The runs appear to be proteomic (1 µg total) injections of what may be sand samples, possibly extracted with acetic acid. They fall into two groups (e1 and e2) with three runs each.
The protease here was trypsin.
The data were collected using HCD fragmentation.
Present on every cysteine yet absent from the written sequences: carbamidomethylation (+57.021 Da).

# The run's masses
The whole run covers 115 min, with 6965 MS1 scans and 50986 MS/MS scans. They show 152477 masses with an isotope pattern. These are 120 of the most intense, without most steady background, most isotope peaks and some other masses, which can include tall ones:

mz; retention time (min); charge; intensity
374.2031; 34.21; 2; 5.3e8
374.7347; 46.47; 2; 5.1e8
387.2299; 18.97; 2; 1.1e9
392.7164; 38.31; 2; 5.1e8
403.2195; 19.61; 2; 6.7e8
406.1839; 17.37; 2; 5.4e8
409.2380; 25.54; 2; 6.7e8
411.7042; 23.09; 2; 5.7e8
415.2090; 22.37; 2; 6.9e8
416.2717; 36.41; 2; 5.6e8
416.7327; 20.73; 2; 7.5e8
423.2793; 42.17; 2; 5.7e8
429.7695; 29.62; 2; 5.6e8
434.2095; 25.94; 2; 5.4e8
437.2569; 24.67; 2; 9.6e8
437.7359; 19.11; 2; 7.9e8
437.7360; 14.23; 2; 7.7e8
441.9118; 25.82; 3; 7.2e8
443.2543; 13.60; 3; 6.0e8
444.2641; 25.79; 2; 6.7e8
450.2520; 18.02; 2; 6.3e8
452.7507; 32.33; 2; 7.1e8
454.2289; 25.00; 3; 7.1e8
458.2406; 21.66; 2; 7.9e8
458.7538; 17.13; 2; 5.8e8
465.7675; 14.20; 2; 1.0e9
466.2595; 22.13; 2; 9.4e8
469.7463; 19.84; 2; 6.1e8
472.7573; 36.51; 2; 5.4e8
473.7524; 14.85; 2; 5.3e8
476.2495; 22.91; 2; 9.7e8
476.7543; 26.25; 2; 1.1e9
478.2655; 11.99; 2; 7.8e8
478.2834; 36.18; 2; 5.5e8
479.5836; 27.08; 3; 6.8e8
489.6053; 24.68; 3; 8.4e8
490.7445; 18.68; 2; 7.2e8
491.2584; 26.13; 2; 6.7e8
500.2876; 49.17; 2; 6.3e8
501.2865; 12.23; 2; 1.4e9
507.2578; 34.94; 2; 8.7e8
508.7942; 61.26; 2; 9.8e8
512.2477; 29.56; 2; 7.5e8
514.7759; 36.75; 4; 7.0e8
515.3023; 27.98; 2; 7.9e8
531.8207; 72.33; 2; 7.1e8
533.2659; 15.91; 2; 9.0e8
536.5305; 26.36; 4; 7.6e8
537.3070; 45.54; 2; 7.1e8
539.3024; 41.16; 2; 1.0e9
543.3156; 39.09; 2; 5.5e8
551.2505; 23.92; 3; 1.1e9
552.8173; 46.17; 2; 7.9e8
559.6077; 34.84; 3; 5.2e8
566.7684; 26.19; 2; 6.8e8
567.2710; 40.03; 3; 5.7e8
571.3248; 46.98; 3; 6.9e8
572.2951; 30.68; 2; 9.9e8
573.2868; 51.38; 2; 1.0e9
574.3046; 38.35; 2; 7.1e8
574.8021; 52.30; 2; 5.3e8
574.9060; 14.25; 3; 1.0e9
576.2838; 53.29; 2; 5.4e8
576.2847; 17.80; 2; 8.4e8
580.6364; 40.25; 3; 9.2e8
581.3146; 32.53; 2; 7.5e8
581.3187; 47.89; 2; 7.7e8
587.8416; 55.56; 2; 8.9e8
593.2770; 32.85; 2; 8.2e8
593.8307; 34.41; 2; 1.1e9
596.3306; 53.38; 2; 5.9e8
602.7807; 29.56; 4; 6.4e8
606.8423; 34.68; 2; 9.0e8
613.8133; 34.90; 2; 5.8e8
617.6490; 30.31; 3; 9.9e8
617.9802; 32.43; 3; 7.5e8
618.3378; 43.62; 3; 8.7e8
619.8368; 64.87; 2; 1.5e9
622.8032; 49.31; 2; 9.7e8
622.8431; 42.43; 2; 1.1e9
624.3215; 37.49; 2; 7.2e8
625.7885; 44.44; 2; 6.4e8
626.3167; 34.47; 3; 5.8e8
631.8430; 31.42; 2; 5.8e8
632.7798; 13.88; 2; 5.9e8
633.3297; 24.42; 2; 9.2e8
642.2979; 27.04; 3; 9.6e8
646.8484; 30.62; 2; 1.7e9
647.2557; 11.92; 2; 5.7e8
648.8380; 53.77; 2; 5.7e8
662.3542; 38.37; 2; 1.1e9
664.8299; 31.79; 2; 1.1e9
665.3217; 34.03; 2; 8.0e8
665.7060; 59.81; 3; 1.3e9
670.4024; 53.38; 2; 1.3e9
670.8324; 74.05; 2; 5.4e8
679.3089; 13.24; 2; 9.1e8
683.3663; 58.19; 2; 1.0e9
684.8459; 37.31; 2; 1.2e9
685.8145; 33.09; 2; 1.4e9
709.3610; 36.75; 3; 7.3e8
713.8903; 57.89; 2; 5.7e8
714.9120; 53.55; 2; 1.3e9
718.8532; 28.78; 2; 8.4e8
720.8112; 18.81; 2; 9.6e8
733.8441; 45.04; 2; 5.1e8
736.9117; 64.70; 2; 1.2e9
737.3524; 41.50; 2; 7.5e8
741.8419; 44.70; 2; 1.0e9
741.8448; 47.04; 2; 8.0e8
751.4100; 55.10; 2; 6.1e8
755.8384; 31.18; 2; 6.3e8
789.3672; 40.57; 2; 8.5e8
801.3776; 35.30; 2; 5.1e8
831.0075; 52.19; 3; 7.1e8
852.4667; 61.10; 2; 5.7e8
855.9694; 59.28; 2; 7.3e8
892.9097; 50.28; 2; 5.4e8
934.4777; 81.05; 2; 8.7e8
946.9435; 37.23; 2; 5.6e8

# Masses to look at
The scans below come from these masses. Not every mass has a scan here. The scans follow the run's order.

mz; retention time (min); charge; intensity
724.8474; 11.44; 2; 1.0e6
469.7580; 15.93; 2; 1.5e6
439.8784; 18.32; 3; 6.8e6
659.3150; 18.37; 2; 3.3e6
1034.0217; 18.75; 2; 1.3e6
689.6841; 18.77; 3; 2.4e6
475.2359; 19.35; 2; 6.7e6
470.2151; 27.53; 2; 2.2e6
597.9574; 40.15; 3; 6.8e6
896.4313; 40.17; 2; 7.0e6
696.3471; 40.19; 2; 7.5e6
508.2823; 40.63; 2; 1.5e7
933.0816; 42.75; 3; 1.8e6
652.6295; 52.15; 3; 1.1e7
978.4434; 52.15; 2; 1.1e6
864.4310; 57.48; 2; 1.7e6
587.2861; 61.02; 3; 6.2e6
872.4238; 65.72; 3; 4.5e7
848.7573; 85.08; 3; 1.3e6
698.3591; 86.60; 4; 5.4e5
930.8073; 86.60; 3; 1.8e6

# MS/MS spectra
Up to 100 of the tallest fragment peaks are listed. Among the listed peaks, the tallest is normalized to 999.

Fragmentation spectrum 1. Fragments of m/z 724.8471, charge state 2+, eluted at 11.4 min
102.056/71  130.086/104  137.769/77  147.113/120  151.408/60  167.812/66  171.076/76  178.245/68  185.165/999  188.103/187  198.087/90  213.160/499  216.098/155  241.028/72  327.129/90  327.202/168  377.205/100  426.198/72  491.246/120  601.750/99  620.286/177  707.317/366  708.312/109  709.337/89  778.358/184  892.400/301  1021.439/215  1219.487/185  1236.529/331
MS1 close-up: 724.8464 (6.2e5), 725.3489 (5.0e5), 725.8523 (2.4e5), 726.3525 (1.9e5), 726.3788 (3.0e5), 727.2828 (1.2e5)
Peak labels: 102.056: E immonium, 130.086: y1-NH3, 147.113: y1, 185.165: a2, 188.103: NT-CO internal, 198.087: NT-H2O internal, 213.160: b2, 216.098: NT internal, 327.202: b3, 377.205: y3, 491.246: y4, 620.286: y5, 707.317: y6, 778.358: y7, 892.400: y8, 1021.439: y9, 1219.487: y11-NH3, 1236.529: y11
Leading candidate: LVNTENASENTEK (confidence 99%)

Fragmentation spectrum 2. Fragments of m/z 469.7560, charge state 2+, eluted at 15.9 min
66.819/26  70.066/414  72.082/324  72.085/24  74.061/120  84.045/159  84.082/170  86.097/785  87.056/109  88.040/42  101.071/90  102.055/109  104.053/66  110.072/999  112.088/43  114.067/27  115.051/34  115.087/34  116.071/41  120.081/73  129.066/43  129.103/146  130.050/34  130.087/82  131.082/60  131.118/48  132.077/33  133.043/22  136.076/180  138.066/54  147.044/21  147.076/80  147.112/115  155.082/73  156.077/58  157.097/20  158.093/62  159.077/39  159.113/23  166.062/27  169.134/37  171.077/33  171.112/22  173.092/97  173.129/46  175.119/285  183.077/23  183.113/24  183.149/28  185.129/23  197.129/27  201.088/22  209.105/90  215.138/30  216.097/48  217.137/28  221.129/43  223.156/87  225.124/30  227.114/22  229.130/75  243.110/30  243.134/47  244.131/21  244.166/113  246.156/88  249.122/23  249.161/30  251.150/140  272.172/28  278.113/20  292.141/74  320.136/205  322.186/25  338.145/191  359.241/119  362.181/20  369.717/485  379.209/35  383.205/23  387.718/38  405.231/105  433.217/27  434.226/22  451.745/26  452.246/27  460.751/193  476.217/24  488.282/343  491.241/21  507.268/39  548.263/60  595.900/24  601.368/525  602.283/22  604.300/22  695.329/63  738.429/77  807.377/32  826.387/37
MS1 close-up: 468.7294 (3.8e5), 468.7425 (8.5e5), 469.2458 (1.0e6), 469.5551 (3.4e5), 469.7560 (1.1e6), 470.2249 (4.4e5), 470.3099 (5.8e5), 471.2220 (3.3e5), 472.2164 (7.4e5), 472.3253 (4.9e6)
Peak labels: 84.045: E-H2O immonium, 86.097: L/I immonium, 102.055: a1, 110.072: H immonium, 112.088: R-NH3 immonium, 158.093: y1-NH3, 173.092: a2, 175.119: y1, 183.077: b2-H2O, 185.129: IA internal, 201.088: b2, 209.105: AH internal, 215.138: LE-CO internal, 223.156: HL-CO internal, 225.124: LE-H2O internal, 229.130: y2-NH3, 243.134: LE internal, 246.156: y2, 251.150: HL internal, 320.136: b3-H2O, 322.186: AHL internal, 338.145: b3, 359.241: y3, 369.717: y6^2, 405.231: y7^2, 433.217: b4-H2O, 460.751: p-H2O^2, 488.282: y4, 601.368: y5, 738.429: y6
Leading candidate: EAHLEIAR (confidence 99%)

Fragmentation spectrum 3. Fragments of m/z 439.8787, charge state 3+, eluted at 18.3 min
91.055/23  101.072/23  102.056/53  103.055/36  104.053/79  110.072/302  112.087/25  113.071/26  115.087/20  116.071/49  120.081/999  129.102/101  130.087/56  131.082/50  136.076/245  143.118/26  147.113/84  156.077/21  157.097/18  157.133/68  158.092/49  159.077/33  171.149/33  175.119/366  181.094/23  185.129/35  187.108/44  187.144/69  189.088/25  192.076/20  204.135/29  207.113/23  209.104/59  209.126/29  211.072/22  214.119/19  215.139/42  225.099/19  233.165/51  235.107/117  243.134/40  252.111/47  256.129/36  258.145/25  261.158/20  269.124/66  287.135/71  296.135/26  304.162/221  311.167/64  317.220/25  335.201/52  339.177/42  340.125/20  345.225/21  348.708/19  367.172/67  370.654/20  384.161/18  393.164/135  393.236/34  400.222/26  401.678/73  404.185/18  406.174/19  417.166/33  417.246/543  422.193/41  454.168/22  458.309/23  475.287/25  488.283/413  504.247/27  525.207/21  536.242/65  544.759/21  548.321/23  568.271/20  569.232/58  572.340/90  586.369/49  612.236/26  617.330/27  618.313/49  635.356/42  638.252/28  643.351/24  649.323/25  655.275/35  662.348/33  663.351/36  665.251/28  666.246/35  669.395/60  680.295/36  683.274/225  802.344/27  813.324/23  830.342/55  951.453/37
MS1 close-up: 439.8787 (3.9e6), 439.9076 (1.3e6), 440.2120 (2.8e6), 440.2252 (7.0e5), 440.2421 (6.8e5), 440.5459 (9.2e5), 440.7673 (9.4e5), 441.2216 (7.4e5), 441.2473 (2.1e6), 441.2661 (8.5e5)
Peak labels: 102.056: E immonium, 110.072: H immonium, 112.087: R-NH3 immonium, 120.081: F immonium, 131.082: a2, 157.133: AI-CO internal, 158.092: y1-NH3, 159.077: b2, 175.119: y1, 185.129: AI internal, 209.104: AH internal, 209.126: y3^2, 215.139: IE-CO internal, 225.099: HS internal, 243.134: IE internal, 287.135: y2-NH3, 296.135: SAH internal, 304.162: y2, 339.177: a4, 340.125: HSD internal, 367.172: b4, 400.222: y3-NH3, 417.246: y3, 454.168: HSDN internal, 488.283: y4, 536.242: y9-NH3^2, 544.759: y9^2, 569.232: b6, 635.356: y5, 655.275: a7, 666.246: b7-NH3, 683.274: b7, 802.344: a8, 813.324: b8-NH3, 830.342: b8, 951.453: y8
Leading candidate: ASAHSDNFAIER (confidence 99%)
Further peaks fit a co-eluting peptide: FHHNIPPSALGK, 3+, precursor 439.91. Ions: 147.113: y1, 204.135: y2, 317.220: y3, 422.193: b3, 475.287: y5, 572.340: y6, 649.323: b5, 669.395: y7

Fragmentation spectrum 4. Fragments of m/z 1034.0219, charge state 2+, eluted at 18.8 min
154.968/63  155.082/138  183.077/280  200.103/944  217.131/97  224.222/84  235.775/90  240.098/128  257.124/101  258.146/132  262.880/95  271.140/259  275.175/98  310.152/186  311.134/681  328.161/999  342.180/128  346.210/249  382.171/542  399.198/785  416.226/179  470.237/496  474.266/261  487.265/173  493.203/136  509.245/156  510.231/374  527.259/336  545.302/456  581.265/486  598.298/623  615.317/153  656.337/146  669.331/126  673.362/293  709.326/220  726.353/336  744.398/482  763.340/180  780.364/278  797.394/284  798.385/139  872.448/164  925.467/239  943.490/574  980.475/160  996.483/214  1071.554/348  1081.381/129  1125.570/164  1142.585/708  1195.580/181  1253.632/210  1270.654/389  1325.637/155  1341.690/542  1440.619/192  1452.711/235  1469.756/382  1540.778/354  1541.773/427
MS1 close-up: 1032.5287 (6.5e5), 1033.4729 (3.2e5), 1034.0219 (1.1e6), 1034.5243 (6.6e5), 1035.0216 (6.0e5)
Peak labels: 183.077: b2-NH3, 200.103: b2, 257.124: QQ internal, 258.146: y2-NH3, 271.140: AQA internal, 275.175: y2, 310.152: b3-H2O, 311.134: b3-NH3, 328.161: b3, 346.210: y3, 382.171: b4-NH3, 399.198: b4, 474.266: y4, 509.245: b5-H2O, 510.231: b5-NH3, 527.259: b5, 545.302: y5, 581.265: b6-NH3, 598.298: b6, 656.337: y6-NH3, 673.362: y6, 709.326: b7-NH3, 726.353: b7, 744.398: y7, 780.364: b8-NH3, 797.394: b8, 872.448: y8, 943.490: y9, 996.483: b10, 1071.554: y10, 1125.570: y11-NH3, 1142.585: y11, 1195.580: b12, 1253.632: y12-NH3, 1270.654: y12, 1341.690: y13, 1452.711: y14-NH3, 1469.756: y14, 1540.778: y15, 1541.773: y15 13C
Leading candidate: AQQAQAQAQAQAQAQAQAQK (confidence 99%)

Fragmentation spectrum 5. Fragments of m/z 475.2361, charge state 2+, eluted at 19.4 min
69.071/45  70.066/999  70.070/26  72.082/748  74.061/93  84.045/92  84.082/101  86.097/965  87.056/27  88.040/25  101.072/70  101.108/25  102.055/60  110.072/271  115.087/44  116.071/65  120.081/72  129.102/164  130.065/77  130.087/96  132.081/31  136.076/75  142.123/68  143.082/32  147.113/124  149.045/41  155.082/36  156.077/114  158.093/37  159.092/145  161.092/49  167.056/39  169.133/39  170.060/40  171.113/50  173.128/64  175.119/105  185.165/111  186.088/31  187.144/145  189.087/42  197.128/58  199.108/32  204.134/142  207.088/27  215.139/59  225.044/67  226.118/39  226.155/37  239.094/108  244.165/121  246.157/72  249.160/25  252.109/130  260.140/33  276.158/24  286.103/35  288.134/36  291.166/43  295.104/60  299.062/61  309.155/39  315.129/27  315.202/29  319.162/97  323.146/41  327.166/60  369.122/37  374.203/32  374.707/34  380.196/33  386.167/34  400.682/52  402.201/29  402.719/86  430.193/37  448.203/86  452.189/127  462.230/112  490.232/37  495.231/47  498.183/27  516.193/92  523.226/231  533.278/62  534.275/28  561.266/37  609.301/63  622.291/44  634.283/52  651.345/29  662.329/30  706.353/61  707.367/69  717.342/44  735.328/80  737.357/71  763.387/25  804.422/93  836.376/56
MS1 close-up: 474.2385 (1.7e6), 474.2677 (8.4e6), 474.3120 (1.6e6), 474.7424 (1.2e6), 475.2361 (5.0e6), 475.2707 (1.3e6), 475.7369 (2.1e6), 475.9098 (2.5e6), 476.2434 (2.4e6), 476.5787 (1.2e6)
Peak labels: 74.061: T immonium, 84.045: E-H2O immonium, 84.082: K-NH3 immonium, 86.097: L/I immonium, 101.108: K immonium, 102.055: E immonium, 129.102: y1-H2O, 130.087: y1-NH3, 147.113: y1, 159.092: W immonium, 260.140: a2, 288.134: b2, 291.166: y3, 402.201: y4-H2O, 662.329: y6, 763.387: y7
Leading candidate: WTEIEGSK (confidence 85%)

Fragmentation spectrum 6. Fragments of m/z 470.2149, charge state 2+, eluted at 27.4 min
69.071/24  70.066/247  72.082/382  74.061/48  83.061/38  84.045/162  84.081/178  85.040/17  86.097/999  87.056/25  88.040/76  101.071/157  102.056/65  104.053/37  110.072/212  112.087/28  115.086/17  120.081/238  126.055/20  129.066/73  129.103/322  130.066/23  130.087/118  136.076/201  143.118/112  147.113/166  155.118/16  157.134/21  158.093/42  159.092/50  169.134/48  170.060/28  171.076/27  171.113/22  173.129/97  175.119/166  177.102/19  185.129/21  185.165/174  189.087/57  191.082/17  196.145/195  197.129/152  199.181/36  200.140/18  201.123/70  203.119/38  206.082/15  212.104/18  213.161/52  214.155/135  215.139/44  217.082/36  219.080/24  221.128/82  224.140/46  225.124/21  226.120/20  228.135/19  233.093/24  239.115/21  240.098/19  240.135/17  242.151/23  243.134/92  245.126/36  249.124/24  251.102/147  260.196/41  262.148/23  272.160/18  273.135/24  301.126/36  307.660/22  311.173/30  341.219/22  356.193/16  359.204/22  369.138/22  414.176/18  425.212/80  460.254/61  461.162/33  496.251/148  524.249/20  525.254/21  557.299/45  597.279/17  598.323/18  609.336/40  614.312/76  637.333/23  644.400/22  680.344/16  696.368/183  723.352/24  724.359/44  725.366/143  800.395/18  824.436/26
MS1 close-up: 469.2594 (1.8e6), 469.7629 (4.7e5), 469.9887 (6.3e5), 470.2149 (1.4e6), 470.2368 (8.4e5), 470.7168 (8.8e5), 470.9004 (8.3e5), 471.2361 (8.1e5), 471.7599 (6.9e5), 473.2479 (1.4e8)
Peak labels: -
Leading candidate: no reliable match

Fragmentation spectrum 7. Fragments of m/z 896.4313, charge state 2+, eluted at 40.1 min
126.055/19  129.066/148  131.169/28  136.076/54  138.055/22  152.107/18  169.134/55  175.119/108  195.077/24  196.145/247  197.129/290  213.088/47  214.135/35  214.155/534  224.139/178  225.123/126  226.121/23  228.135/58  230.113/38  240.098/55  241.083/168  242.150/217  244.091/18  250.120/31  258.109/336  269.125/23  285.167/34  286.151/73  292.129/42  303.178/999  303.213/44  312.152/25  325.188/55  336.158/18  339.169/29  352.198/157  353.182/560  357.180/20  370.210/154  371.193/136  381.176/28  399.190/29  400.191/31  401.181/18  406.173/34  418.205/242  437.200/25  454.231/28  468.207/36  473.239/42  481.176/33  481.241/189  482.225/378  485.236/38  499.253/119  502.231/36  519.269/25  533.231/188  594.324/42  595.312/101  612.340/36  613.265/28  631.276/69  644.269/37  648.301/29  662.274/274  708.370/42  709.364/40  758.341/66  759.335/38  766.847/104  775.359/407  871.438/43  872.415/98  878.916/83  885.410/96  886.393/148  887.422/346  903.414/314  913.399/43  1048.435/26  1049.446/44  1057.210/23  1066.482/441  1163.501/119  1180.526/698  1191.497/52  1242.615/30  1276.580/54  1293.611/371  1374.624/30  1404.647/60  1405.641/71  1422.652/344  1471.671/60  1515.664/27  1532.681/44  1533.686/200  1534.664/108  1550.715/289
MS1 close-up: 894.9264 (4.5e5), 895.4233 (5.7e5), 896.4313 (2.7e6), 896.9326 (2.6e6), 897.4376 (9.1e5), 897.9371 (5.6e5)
Peak labels: 136.076: Y immonium, 175.119: y1, 214.155: a2, 224.139: b2-H2O, 225.123: b2-NH3, 228.135: LN internal, 230.113: QE-CO internal, 240.098: QE-H2O internal, 242.150: b2, 244.091: DQ internal, 258.109: QE internal, 285.167: y2-H2O, 286.151: y2-NH3, 292.129: YQ internal, 303.178: y2, 339.169: ELN-H2O internal, 352.198: b3-H2O, 353.182: b3-NH3, 357.180: ELN internal, 370.210: b3, 371.193: IQE internal, 400.191: y3-H2O, 401.181: y3-NH3, 406.173: NYQ internal, 418.205: y3, 481.241: b4-H2O, 482.225: b4-NH3, 485.236: QELN internal, 499.253: b4, 533.231: y4, 594.324: b5-H2O, 595.312: b5-NH3, 612.340: b5, 644.269: y5-H2O, 662.274: y5, 708.370: b6-H2O, 766.847: y12-H2O^2, 775.359: y6, 871.438: b7-H2O, 872.415: b7-NH3, 885.410: y7-H2O, 886.393: y7-NH3, 887.422: p-H2O^2, 903.414: y7, 1049.446: y8-NH3, 1066.482: y8, 1163.501: y9-NH3, 1180.526: y9, 1276.580: y10-NH3, 1293.611: y10, 1404.647: y11-H2O, 1405.641: y11-H2O 13C, 1422.652: y11, 1471.671: b12-H2O, 1533.686: y12-NH3, 1550.715: y12
Leading candidate: QIQELNYQLEDDQR (confidence 99%)

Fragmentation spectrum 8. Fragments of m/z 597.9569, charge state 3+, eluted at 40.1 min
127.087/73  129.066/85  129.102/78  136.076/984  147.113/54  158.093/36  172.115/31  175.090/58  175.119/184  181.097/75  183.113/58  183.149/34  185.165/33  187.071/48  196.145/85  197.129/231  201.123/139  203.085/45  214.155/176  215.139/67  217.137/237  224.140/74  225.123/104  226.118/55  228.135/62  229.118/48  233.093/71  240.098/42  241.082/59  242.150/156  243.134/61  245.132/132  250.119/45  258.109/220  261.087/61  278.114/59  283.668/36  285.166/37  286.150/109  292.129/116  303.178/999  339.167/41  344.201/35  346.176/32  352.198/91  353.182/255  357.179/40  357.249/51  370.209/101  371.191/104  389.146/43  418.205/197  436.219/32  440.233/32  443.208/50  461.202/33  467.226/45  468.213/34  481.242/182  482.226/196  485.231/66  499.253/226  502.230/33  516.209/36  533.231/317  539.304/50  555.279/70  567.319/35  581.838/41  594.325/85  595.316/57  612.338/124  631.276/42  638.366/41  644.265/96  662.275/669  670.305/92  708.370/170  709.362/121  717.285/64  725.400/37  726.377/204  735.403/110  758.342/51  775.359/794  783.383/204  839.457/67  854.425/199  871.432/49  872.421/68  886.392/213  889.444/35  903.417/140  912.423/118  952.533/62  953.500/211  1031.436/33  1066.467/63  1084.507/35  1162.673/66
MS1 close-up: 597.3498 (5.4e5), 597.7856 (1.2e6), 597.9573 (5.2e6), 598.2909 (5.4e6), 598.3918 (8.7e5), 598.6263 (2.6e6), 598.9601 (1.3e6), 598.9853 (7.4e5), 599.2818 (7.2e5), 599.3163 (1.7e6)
Same neutral mass as scan 7, at another charge and at about the same time. Recurring here: that scan's b5, y1, y2, y3, y4, y5, y6 and y7.
Peak labels: 136.076: Y immonium, 158.093: y1-NH3, 175.119: y1, 214.155: a2, 215.139: EL-CO internal, 224.140: b2-H2O, 225.123: b2-NH3, 228.135: LN internal, 240.098: QE-H2O internal, 242.150: b2, 243.134: EL internal, 250.119: NY-CO internal, 258.109: QE internal, 278.114: NY internal, 285.166: y2-H2O, 286.150: y2-NH3, 292.129: YQ internal, 303.178: y2, 339.167: ELN-H2O internal, 352.198: b3-H2O, 353.182: b3-NH3, 357.179: ELN internal, 370.209: b3, 371.191: IQE internal, 418.205: y3, 443.208: y7-H2O^2, 481.242: b4-H2O, 482.226: b4-NH3, 499.253: b4, 516.209: y4-NH3, 533.231: y4, 594.325: b5-H2O, 612.338: b5, 644.265: y5-H2O, 662.275: y5, 708.370: b6-H2O, 726.377: b6, 775.359: y6, 871.432: b7-H2O, 872.421: b7-NH3, 886.392: y7-NH3, 889.444: b7, 903.417: y7
Leading candidate: QIQELNYQLEDDQR (confidence 99%)

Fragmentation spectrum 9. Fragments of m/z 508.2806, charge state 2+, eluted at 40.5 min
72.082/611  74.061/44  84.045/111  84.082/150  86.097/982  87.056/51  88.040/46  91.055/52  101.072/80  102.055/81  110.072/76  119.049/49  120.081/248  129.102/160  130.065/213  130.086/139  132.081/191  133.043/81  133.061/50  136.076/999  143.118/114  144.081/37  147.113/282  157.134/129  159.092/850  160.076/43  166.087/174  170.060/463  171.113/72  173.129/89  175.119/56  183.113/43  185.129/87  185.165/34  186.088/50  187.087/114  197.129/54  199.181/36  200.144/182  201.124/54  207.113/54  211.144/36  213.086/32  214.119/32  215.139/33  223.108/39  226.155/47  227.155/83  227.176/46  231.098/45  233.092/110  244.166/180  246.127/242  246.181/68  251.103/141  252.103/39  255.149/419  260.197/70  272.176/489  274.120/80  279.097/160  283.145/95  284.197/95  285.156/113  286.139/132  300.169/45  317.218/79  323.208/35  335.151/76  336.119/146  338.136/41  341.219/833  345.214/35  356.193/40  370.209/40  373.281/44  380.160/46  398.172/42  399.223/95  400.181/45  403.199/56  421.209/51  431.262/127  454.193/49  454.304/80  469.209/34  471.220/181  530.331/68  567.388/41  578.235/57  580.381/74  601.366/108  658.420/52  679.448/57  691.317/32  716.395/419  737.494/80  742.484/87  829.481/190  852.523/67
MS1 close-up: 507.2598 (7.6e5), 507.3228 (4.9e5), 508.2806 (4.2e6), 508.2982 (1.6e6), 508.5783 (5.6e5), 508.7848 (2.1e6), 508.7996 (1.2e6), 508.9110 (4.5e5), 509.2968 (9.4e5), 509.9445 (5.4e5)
Peak labels: 72.082: V immonium, 84.082: K-NH3 immonium, 86.097: L/I immonium, 87.056: N immonium, 88.040: D immonium, 129.102: y1-H2O, 130.086: y1-NH3, 147.113: y1, 159.092: W immonium, 246.181: y2, 272.176: a2, 285.156: AVN internal, 286.139: DAV internal, 300.169: b2, 317.218: y3, 356.193: AVNA internal, 399.223: LDAV internal, 400.181: DAVN internal, 431.262: y4, 530.331: y5, 601.366: y6, 716.395: y7, 829.481: y8
Leading candidate: WLDAVNAVK (confidence 90%)

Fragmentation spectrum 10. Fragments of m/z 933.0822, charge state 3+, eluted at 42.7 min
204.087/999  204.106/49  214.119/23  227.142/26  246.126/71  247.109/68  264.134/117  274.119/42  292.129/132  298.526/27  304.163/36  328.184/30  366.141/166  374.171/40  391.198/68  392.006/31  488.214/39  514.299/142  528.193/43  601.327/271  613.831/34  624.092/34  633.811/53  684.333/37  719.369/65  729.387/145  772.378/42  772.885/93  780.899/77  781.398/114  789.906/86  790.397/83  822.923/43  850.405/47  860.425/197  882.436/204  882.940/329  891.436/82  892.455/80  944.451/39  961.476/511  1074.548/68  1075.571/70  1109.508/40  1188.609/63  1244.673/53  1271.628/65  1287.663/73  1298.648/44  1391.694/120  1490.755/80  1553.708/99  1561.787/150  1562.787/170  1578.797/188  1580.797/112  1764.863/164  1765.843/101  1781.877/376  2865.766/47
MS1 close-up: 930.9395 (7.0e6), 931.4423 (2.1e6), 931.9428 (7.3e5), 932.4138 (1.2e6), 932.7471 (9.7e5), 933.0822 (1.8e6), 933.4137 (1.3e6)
Peak labels: 204.087: ox HexNAc, 214.119: VN internal, 264.134: a2, 274.119: b2-H2O, 292.129: b2, 304.163: y2, 366.141: ox HexHexNAc, 374.171: b3-NH3, 391.198: b3, 488.214: b4-NH3, 514.299: y4, 528.193: ox Hex2HexNAc, 601.327: y5, 719.369: b6, 729.387: y6, 789.906: Y0^2, 850.405: b7, 860.425: y7, 891.436: Y1^2, 944.451: y8-NH3, 961.476: y8, 1074.548: y9, 1188.609: y10, 1287.663: y11, 1578.797: Y0, 1781.877: Y1
Leading candidate: QYVN[Glycan:HexNAc2Hex5]ITMQSPIER isolated at M+2 (confidence 90%)

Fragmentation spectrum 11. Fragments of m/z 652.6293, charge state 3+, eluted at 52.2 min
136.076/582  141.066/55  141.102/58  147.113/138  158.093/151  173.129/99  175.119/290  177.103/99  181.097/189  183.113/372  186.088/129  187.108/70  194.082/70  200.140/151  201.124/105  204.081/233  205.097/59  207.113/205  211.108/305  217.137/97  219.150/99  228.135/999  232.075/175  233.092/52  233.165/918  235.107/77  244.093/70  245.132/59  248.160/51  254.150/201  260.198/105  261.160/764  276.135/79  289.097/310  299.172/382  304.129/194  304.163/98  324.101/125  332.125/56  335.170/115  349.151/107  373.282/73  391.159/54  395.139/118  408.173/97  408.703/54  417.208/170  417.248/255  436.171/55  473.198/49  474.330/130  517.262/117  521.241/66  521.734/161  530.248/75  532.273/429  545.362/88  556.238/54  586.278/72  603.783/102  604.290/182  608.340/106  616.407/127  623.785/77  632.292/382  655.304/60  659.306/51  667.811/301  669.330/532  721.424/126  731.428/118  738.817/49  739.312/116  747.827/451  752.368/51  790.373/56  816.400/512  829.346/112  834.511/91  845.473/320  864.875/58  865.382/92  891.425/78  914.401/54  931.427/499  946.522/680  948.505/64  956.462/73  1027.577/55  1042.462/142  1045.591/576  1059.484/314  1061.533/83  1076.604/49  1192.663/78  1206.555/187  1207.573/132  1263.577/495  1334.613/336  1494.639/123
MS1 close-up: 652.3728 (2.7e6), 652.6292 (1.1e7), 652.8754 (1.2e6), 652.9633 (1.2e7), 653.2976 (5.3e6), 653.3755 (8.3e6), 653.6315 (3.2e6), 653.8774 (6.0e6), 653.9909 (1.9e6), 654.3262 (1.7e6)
Peak labels: 136.076: Y immonium, 158.093: y1-NH3, 175.119: y1, 177.103: GF-CO internal, 186.088: NA internal, 200.140: a2, 204.081: CA-CO internal, 205.097: GF internal, 207.113: AY-CO internal, 211.108: b2-NH3, 228.135: b2, 232.075: CA internal, 235.107: AY internal, 244.093: QD internal, 276.135: FQ internal, 289.097: CAG internal, 299.172: b3, 304.163: y2, 324.101: YC internal, 335.170: y5^2, 349.151: NAY internal, 391.159: FQD internal, 395.139: AYC internal, 408.703: y6^2, 417.248: y3, 521.241: y8-H2O^2, 521.734: y8-NH3^2, 530.248: y8^2, 532.273: y4, 603.783: y9^2, 623.785: y10-NH3^2, 632.292: y10^2, 667.811: y11^2, 669.330: y5, 738.817: y12-H2O^2, 739.312: y12-NH3^2, 747.827: y12^2, 816.400: y6, 864.875: y14^2, 865.382: y14^2 13C, 914.401: y7-NH3, 931.427: y7, 1042.462: y8-NH3, 1059.484: y8, 1206.555: y9, 1263.577: y10, 1334.613: y11, 1494.639: y12
Leading candidate: LNAYCAGFQDFHDLER (confidence 99%)
Further peaks fit a co-eluting peptide: LFVTNDAATILK, 2+, precursor 653.38. Ions: 147.113: y1, 260.198: y2, 261.160: b2, 373.282: y3, 474.330: y4, 616.407: y6, 731.428: y7, 845.473: y8, 946.522: y9, 1045.591: y10, 1192.663: y11

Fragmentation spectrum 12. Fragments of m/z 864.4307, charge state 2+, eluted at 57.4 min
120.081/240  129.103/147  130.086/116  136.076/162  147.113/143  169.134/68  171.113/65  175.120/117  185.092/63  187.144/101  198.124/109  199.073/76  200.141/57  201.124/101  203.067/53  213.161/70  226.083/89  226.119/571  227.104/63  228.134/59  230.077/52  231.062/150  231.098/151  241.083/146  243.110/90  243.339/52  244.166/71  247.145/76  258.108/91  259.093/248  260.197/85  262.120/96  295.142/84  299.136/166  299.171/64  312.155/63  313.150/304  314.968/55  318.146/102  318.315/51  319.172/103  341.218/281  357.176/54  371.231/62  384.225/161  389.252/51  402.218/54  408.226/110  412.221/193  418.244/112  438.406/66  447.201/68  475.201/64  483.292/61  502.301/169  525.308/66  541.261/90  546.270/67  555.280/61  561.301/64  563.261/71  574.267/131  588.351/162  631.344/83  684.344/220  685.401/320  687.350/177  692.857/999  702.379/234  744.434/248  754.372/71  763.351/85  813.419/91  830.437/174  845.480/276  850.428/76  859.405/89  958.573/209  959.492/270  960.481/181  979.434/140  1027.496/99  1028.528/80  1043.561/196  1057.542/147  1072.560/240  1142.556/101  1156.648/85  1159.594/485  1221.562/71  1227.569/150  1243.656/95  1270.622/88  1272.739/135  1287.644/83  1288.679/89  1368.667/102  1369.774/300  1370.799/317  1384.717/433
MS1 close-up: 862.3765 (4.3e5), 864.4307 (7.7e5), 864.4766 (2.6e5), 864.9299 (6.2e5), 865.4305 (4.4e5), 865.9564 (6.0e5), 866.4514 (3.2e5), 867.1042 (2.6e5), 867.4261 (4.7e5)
Peak labels: 129.103: y1-H2O, 130.086: y1-NH3, 147.113: y1, 203.067: a2, 231.062: b2, 260.197: y2, 295.142: PQS-H2O internal, 313.150: PQS internal, 371.231: y3-NH3, 502.301: y4, 555.280: PQSLE internal, 631.344: y5, 684.344: y12-NH3^2, 692.857: y12^2, 702.379: y6, 813.419: y7-NH3, 830.437: y7, 959.492: y8, 1072.560: y9, 1142.556: y10-NH3, 1159.594: y10, 1270.622: y11-NH3, 1287.644: y11, 1384.717: y12
Leading candidate: DDIPQSLEQAENQLK (confidence 99%)
Further peaks fit a co-eluting peptide: EEVPSGGILTGVGIVSGR, 2+, precursor 863.97. Ions: 175.120: y1, 259.093: b2, 319.172: y3, 418.244: y4, 588.351: y6, 744.434: y8, 845.480: y9, 958.573: y10, 1369.774: y15

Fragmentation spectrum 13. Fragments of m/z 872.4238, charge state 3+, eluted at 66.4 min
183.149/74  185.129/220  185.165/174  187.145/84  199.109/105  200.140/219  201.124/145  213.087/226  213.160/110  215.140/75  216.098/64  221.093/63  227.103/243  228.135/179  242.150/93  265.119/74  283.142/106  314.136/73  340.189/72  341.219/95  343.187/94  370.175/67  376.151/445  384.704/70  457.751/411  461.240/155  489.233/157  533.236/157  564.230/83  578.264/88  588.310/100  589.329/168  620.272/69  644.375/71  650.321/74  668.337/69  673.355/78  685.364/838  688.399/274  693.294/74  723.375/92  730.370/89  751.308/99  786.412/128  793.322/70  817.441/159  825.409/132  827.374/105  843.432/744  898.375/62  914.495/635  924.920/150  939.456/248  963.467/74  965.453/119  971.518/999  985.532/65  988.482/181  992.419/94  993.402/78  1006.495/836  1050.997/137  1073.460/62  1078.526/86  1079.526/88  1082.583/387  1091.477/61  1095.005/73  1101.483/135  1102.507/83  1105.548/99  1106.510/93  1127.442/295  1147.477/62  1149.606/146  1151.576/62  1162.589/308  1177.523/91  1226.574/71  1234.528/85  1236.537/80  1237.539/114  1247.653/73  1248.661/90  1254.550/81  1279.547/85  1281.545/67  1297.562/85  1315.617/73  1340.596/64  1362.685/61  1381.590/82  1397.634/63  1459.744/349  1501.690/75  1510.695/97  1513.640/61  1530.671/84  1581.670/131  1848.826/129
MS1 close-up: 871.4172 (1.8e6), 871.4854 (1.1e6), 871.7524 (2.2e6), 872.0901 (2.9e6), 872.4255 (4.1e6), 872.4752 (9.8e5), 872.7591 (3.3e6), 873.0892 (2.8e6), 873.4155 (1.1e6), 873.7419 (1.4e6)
Peak labels: 185.165: a2, 213.160: b2, 283.142: PGQ internal, 343.187: y6^2, 370.175: PGTN internal, 384.704: y7-H2O^2, 533.236: PGTNY internal, 588.310: y5, 620.272: PGTNYS internal, 668.337: y6-NH3, 685.364: y6, 786.412: y7, 843.432: y8, 963.467: b9, 988.482: y9-H2O, 1006.495: y9, 1162.589: y11, 1340.596: b12, 1510.695: b14
Leading candidate: LVPGTNYSMFN[Deamidated]DLGVYGTPGQVER (confidence 65%); or LVPGTN[Deamidated]YSMFNDLGVYGTPGQVER (confidence 10%); or LVPGTNYSMFNDLGVYGTPGQVER isolated at M+1 (confidence 5%)

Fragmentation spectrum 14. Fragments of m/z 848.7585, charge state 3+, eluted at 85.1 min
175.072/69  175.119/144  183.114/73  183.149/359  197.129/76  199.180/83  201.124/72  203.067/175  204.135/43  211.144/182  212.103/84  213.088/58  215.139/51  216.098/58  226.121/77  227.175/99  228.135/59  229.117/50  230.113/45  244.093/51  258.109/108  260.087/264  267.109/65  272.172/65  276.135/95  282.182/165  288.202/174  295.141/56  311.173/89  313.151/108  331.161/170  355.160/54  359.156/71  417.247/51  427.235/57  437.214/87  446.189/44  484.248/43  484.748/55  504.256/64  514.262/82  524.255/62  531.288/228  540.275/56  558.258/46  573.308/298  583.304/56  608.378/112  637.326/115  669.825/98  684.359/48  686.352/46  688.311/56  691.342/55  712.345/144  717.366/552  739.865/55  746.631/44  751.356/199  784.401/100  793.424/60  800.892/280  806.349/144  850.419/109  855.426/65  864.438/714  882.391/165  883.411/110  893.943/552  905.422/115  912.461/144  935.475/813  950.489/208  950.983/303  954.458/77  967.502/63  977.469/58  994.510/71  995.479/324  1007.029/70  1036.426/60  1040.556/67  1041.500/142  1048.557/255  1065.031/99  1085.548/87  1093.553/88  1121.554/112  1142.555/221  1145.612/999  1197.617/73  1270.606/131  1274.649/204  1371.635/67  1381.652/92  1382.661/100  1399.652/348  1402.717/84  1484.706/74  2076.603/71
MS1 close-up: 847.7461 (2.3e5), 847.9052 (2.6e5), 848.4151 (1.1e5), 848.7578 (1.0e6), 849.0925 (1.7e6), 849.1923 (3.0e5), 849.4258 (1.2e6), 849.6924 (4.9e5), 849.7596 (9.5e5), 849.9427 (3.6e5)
Peak labels: 175.072: a2, 175.119: y1, 183.114: SI-H2O internal, 183.149: PL-CO internal, 201.124: SI internal, 203.067: b2, 211.144: PL internal, 216.098: NE-CO internal, 230.113: QE-CO internal, 244.093: NE internal, 258.109: QE internal, 260.087: b3, 267.109: EH internal, 276.135: FQ internal, 282.182: PLA internal, 288.202: y2, 331.161: a4, 355.160: QEP internal, 359.156: b4, 417.247: y3, 437.214: IEHG internal, 446.189: b5, 514.262: y4-NH3, 531.288: y4, 573.308: y9^2, 688.311: b7, 717.366: y5, 864.438: y6, 882.391: b9, 935.475: y7, 977.469: b10-H2O, 995.479: b10, 1048.557: y8, 1093.553: y18^2, 1142.555: b11, 1145.612: y9, 1270.606: b12, 1274.649: y10, 1381.652: b13-H2O, 1382.661: b13-H2O 13C, 1399.652: b13, 1402.717: y11
Leading candidate: SDGVSIEHGLFQEPLAFWNELR (confidence 99%)

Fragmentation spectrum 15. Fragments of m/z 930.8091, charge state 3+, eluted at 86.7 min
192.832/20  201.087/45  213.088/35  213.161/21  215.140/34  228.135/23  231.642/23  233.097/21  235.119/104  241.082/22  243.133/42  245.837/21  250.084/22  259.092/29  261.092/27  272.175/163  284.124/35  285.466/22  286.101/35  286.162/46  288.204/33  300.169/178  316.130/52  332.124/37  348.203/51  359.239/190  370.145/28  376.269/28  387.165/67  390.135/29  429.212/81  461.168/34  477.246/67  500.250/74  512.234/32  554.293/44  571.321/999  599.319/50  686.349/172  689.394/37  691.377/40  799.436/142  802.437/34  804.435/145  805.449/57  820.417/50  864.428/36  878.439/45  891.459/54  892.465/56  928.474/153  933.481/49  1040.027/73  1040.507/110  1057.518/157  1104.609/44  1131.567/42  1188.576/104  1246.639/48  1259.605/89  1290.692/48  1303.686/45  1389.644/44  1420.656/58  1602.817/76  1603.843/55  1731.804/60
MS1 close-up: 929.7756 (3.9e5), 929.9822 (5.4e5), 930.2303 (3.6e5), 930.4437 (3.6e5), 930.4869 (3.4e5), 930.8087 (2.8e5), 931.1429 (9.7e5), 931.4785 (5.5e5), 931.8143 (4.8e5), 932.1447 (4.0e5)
Peak labels: 201.087: EA internal, 213.088: DP internal, 213.161: VL internal, 215.140: TL internal, 233.097: ME-CO internal, 235.119: PH internal, 241.082: EE-H2O internal, 243.133: LE internal, 259.092: EE internal, 261.092: ME internal, 272.175: a2, 284.124: PDA internal, 286.162: y5^2, 288.204: y2, 300.169: b2, 316.130: WE internal, 348.203: LPH internal, 359.239: y3, 387.165: WEA internal, 390.135: MEE internal, 429.212: b3, 461.168: EAME internal, 477.246: PHLE internal, 500.250: b4, 554.293: y5-NH3, 571.321: y5, 599.319: b5, 686.349: y6, 691.377: PHLETL internal, 799.436: y7, 928.474: y8, 1040.027: y18^2, 1040.507: y9-NH3, 1057.518: y9, 1188.576: y10, 1259.605: y11, 1731.804: y15
Leading candidate: IWEAVLPHLETLEAMEELDPDALR (confidence 99%)

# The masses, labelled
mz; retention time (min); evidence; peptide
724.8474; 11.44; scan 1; LVNTENASENTEK
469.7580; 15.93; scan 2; EAHLEIAR
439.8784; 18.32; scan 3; ASAHSDNFAIER
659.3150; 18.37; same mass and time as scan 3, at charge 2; ASAHSDNFAIER
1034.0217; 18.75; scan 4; AQQAQAQAQAQAQAQAQAQK
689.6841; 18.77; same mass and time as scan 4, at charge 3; AQQAQAQAQAQAQAQAQAQK
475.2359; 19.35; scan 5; WTEIEGSK
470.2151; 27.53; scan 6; no label
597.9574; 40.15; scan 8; QIQELNYQLEDDQR
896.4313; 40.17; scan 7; QIQELNYQLEDDQR
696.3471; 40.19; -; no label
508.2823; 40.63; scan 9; WLDAVNAVK
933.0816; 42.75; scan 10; QYVN[Glycan:HexNAc2Hex5]ITMQSPIER isolated at M+2
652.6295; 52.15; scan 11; LNAYCAGFQDFHDLER
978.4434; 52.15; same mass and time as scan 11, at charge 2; LNAYCAGFQDFHDLER
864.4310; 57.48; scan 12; DDIPQSLEQAENQLK
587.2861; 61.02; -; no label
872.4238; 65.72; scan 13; LVPGTNYSMFN[Deamidated]DLGVYGTPGQVER (modification uncertain)
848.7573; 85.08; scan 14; SDGVSIEHGLFQEPLAFWNELR
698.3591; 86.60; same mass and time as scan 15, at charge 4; IWEAVLPHLETLEAMEELDPDALR
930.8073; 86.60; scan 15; IWEAVLPHLETLEAMEELDPDALR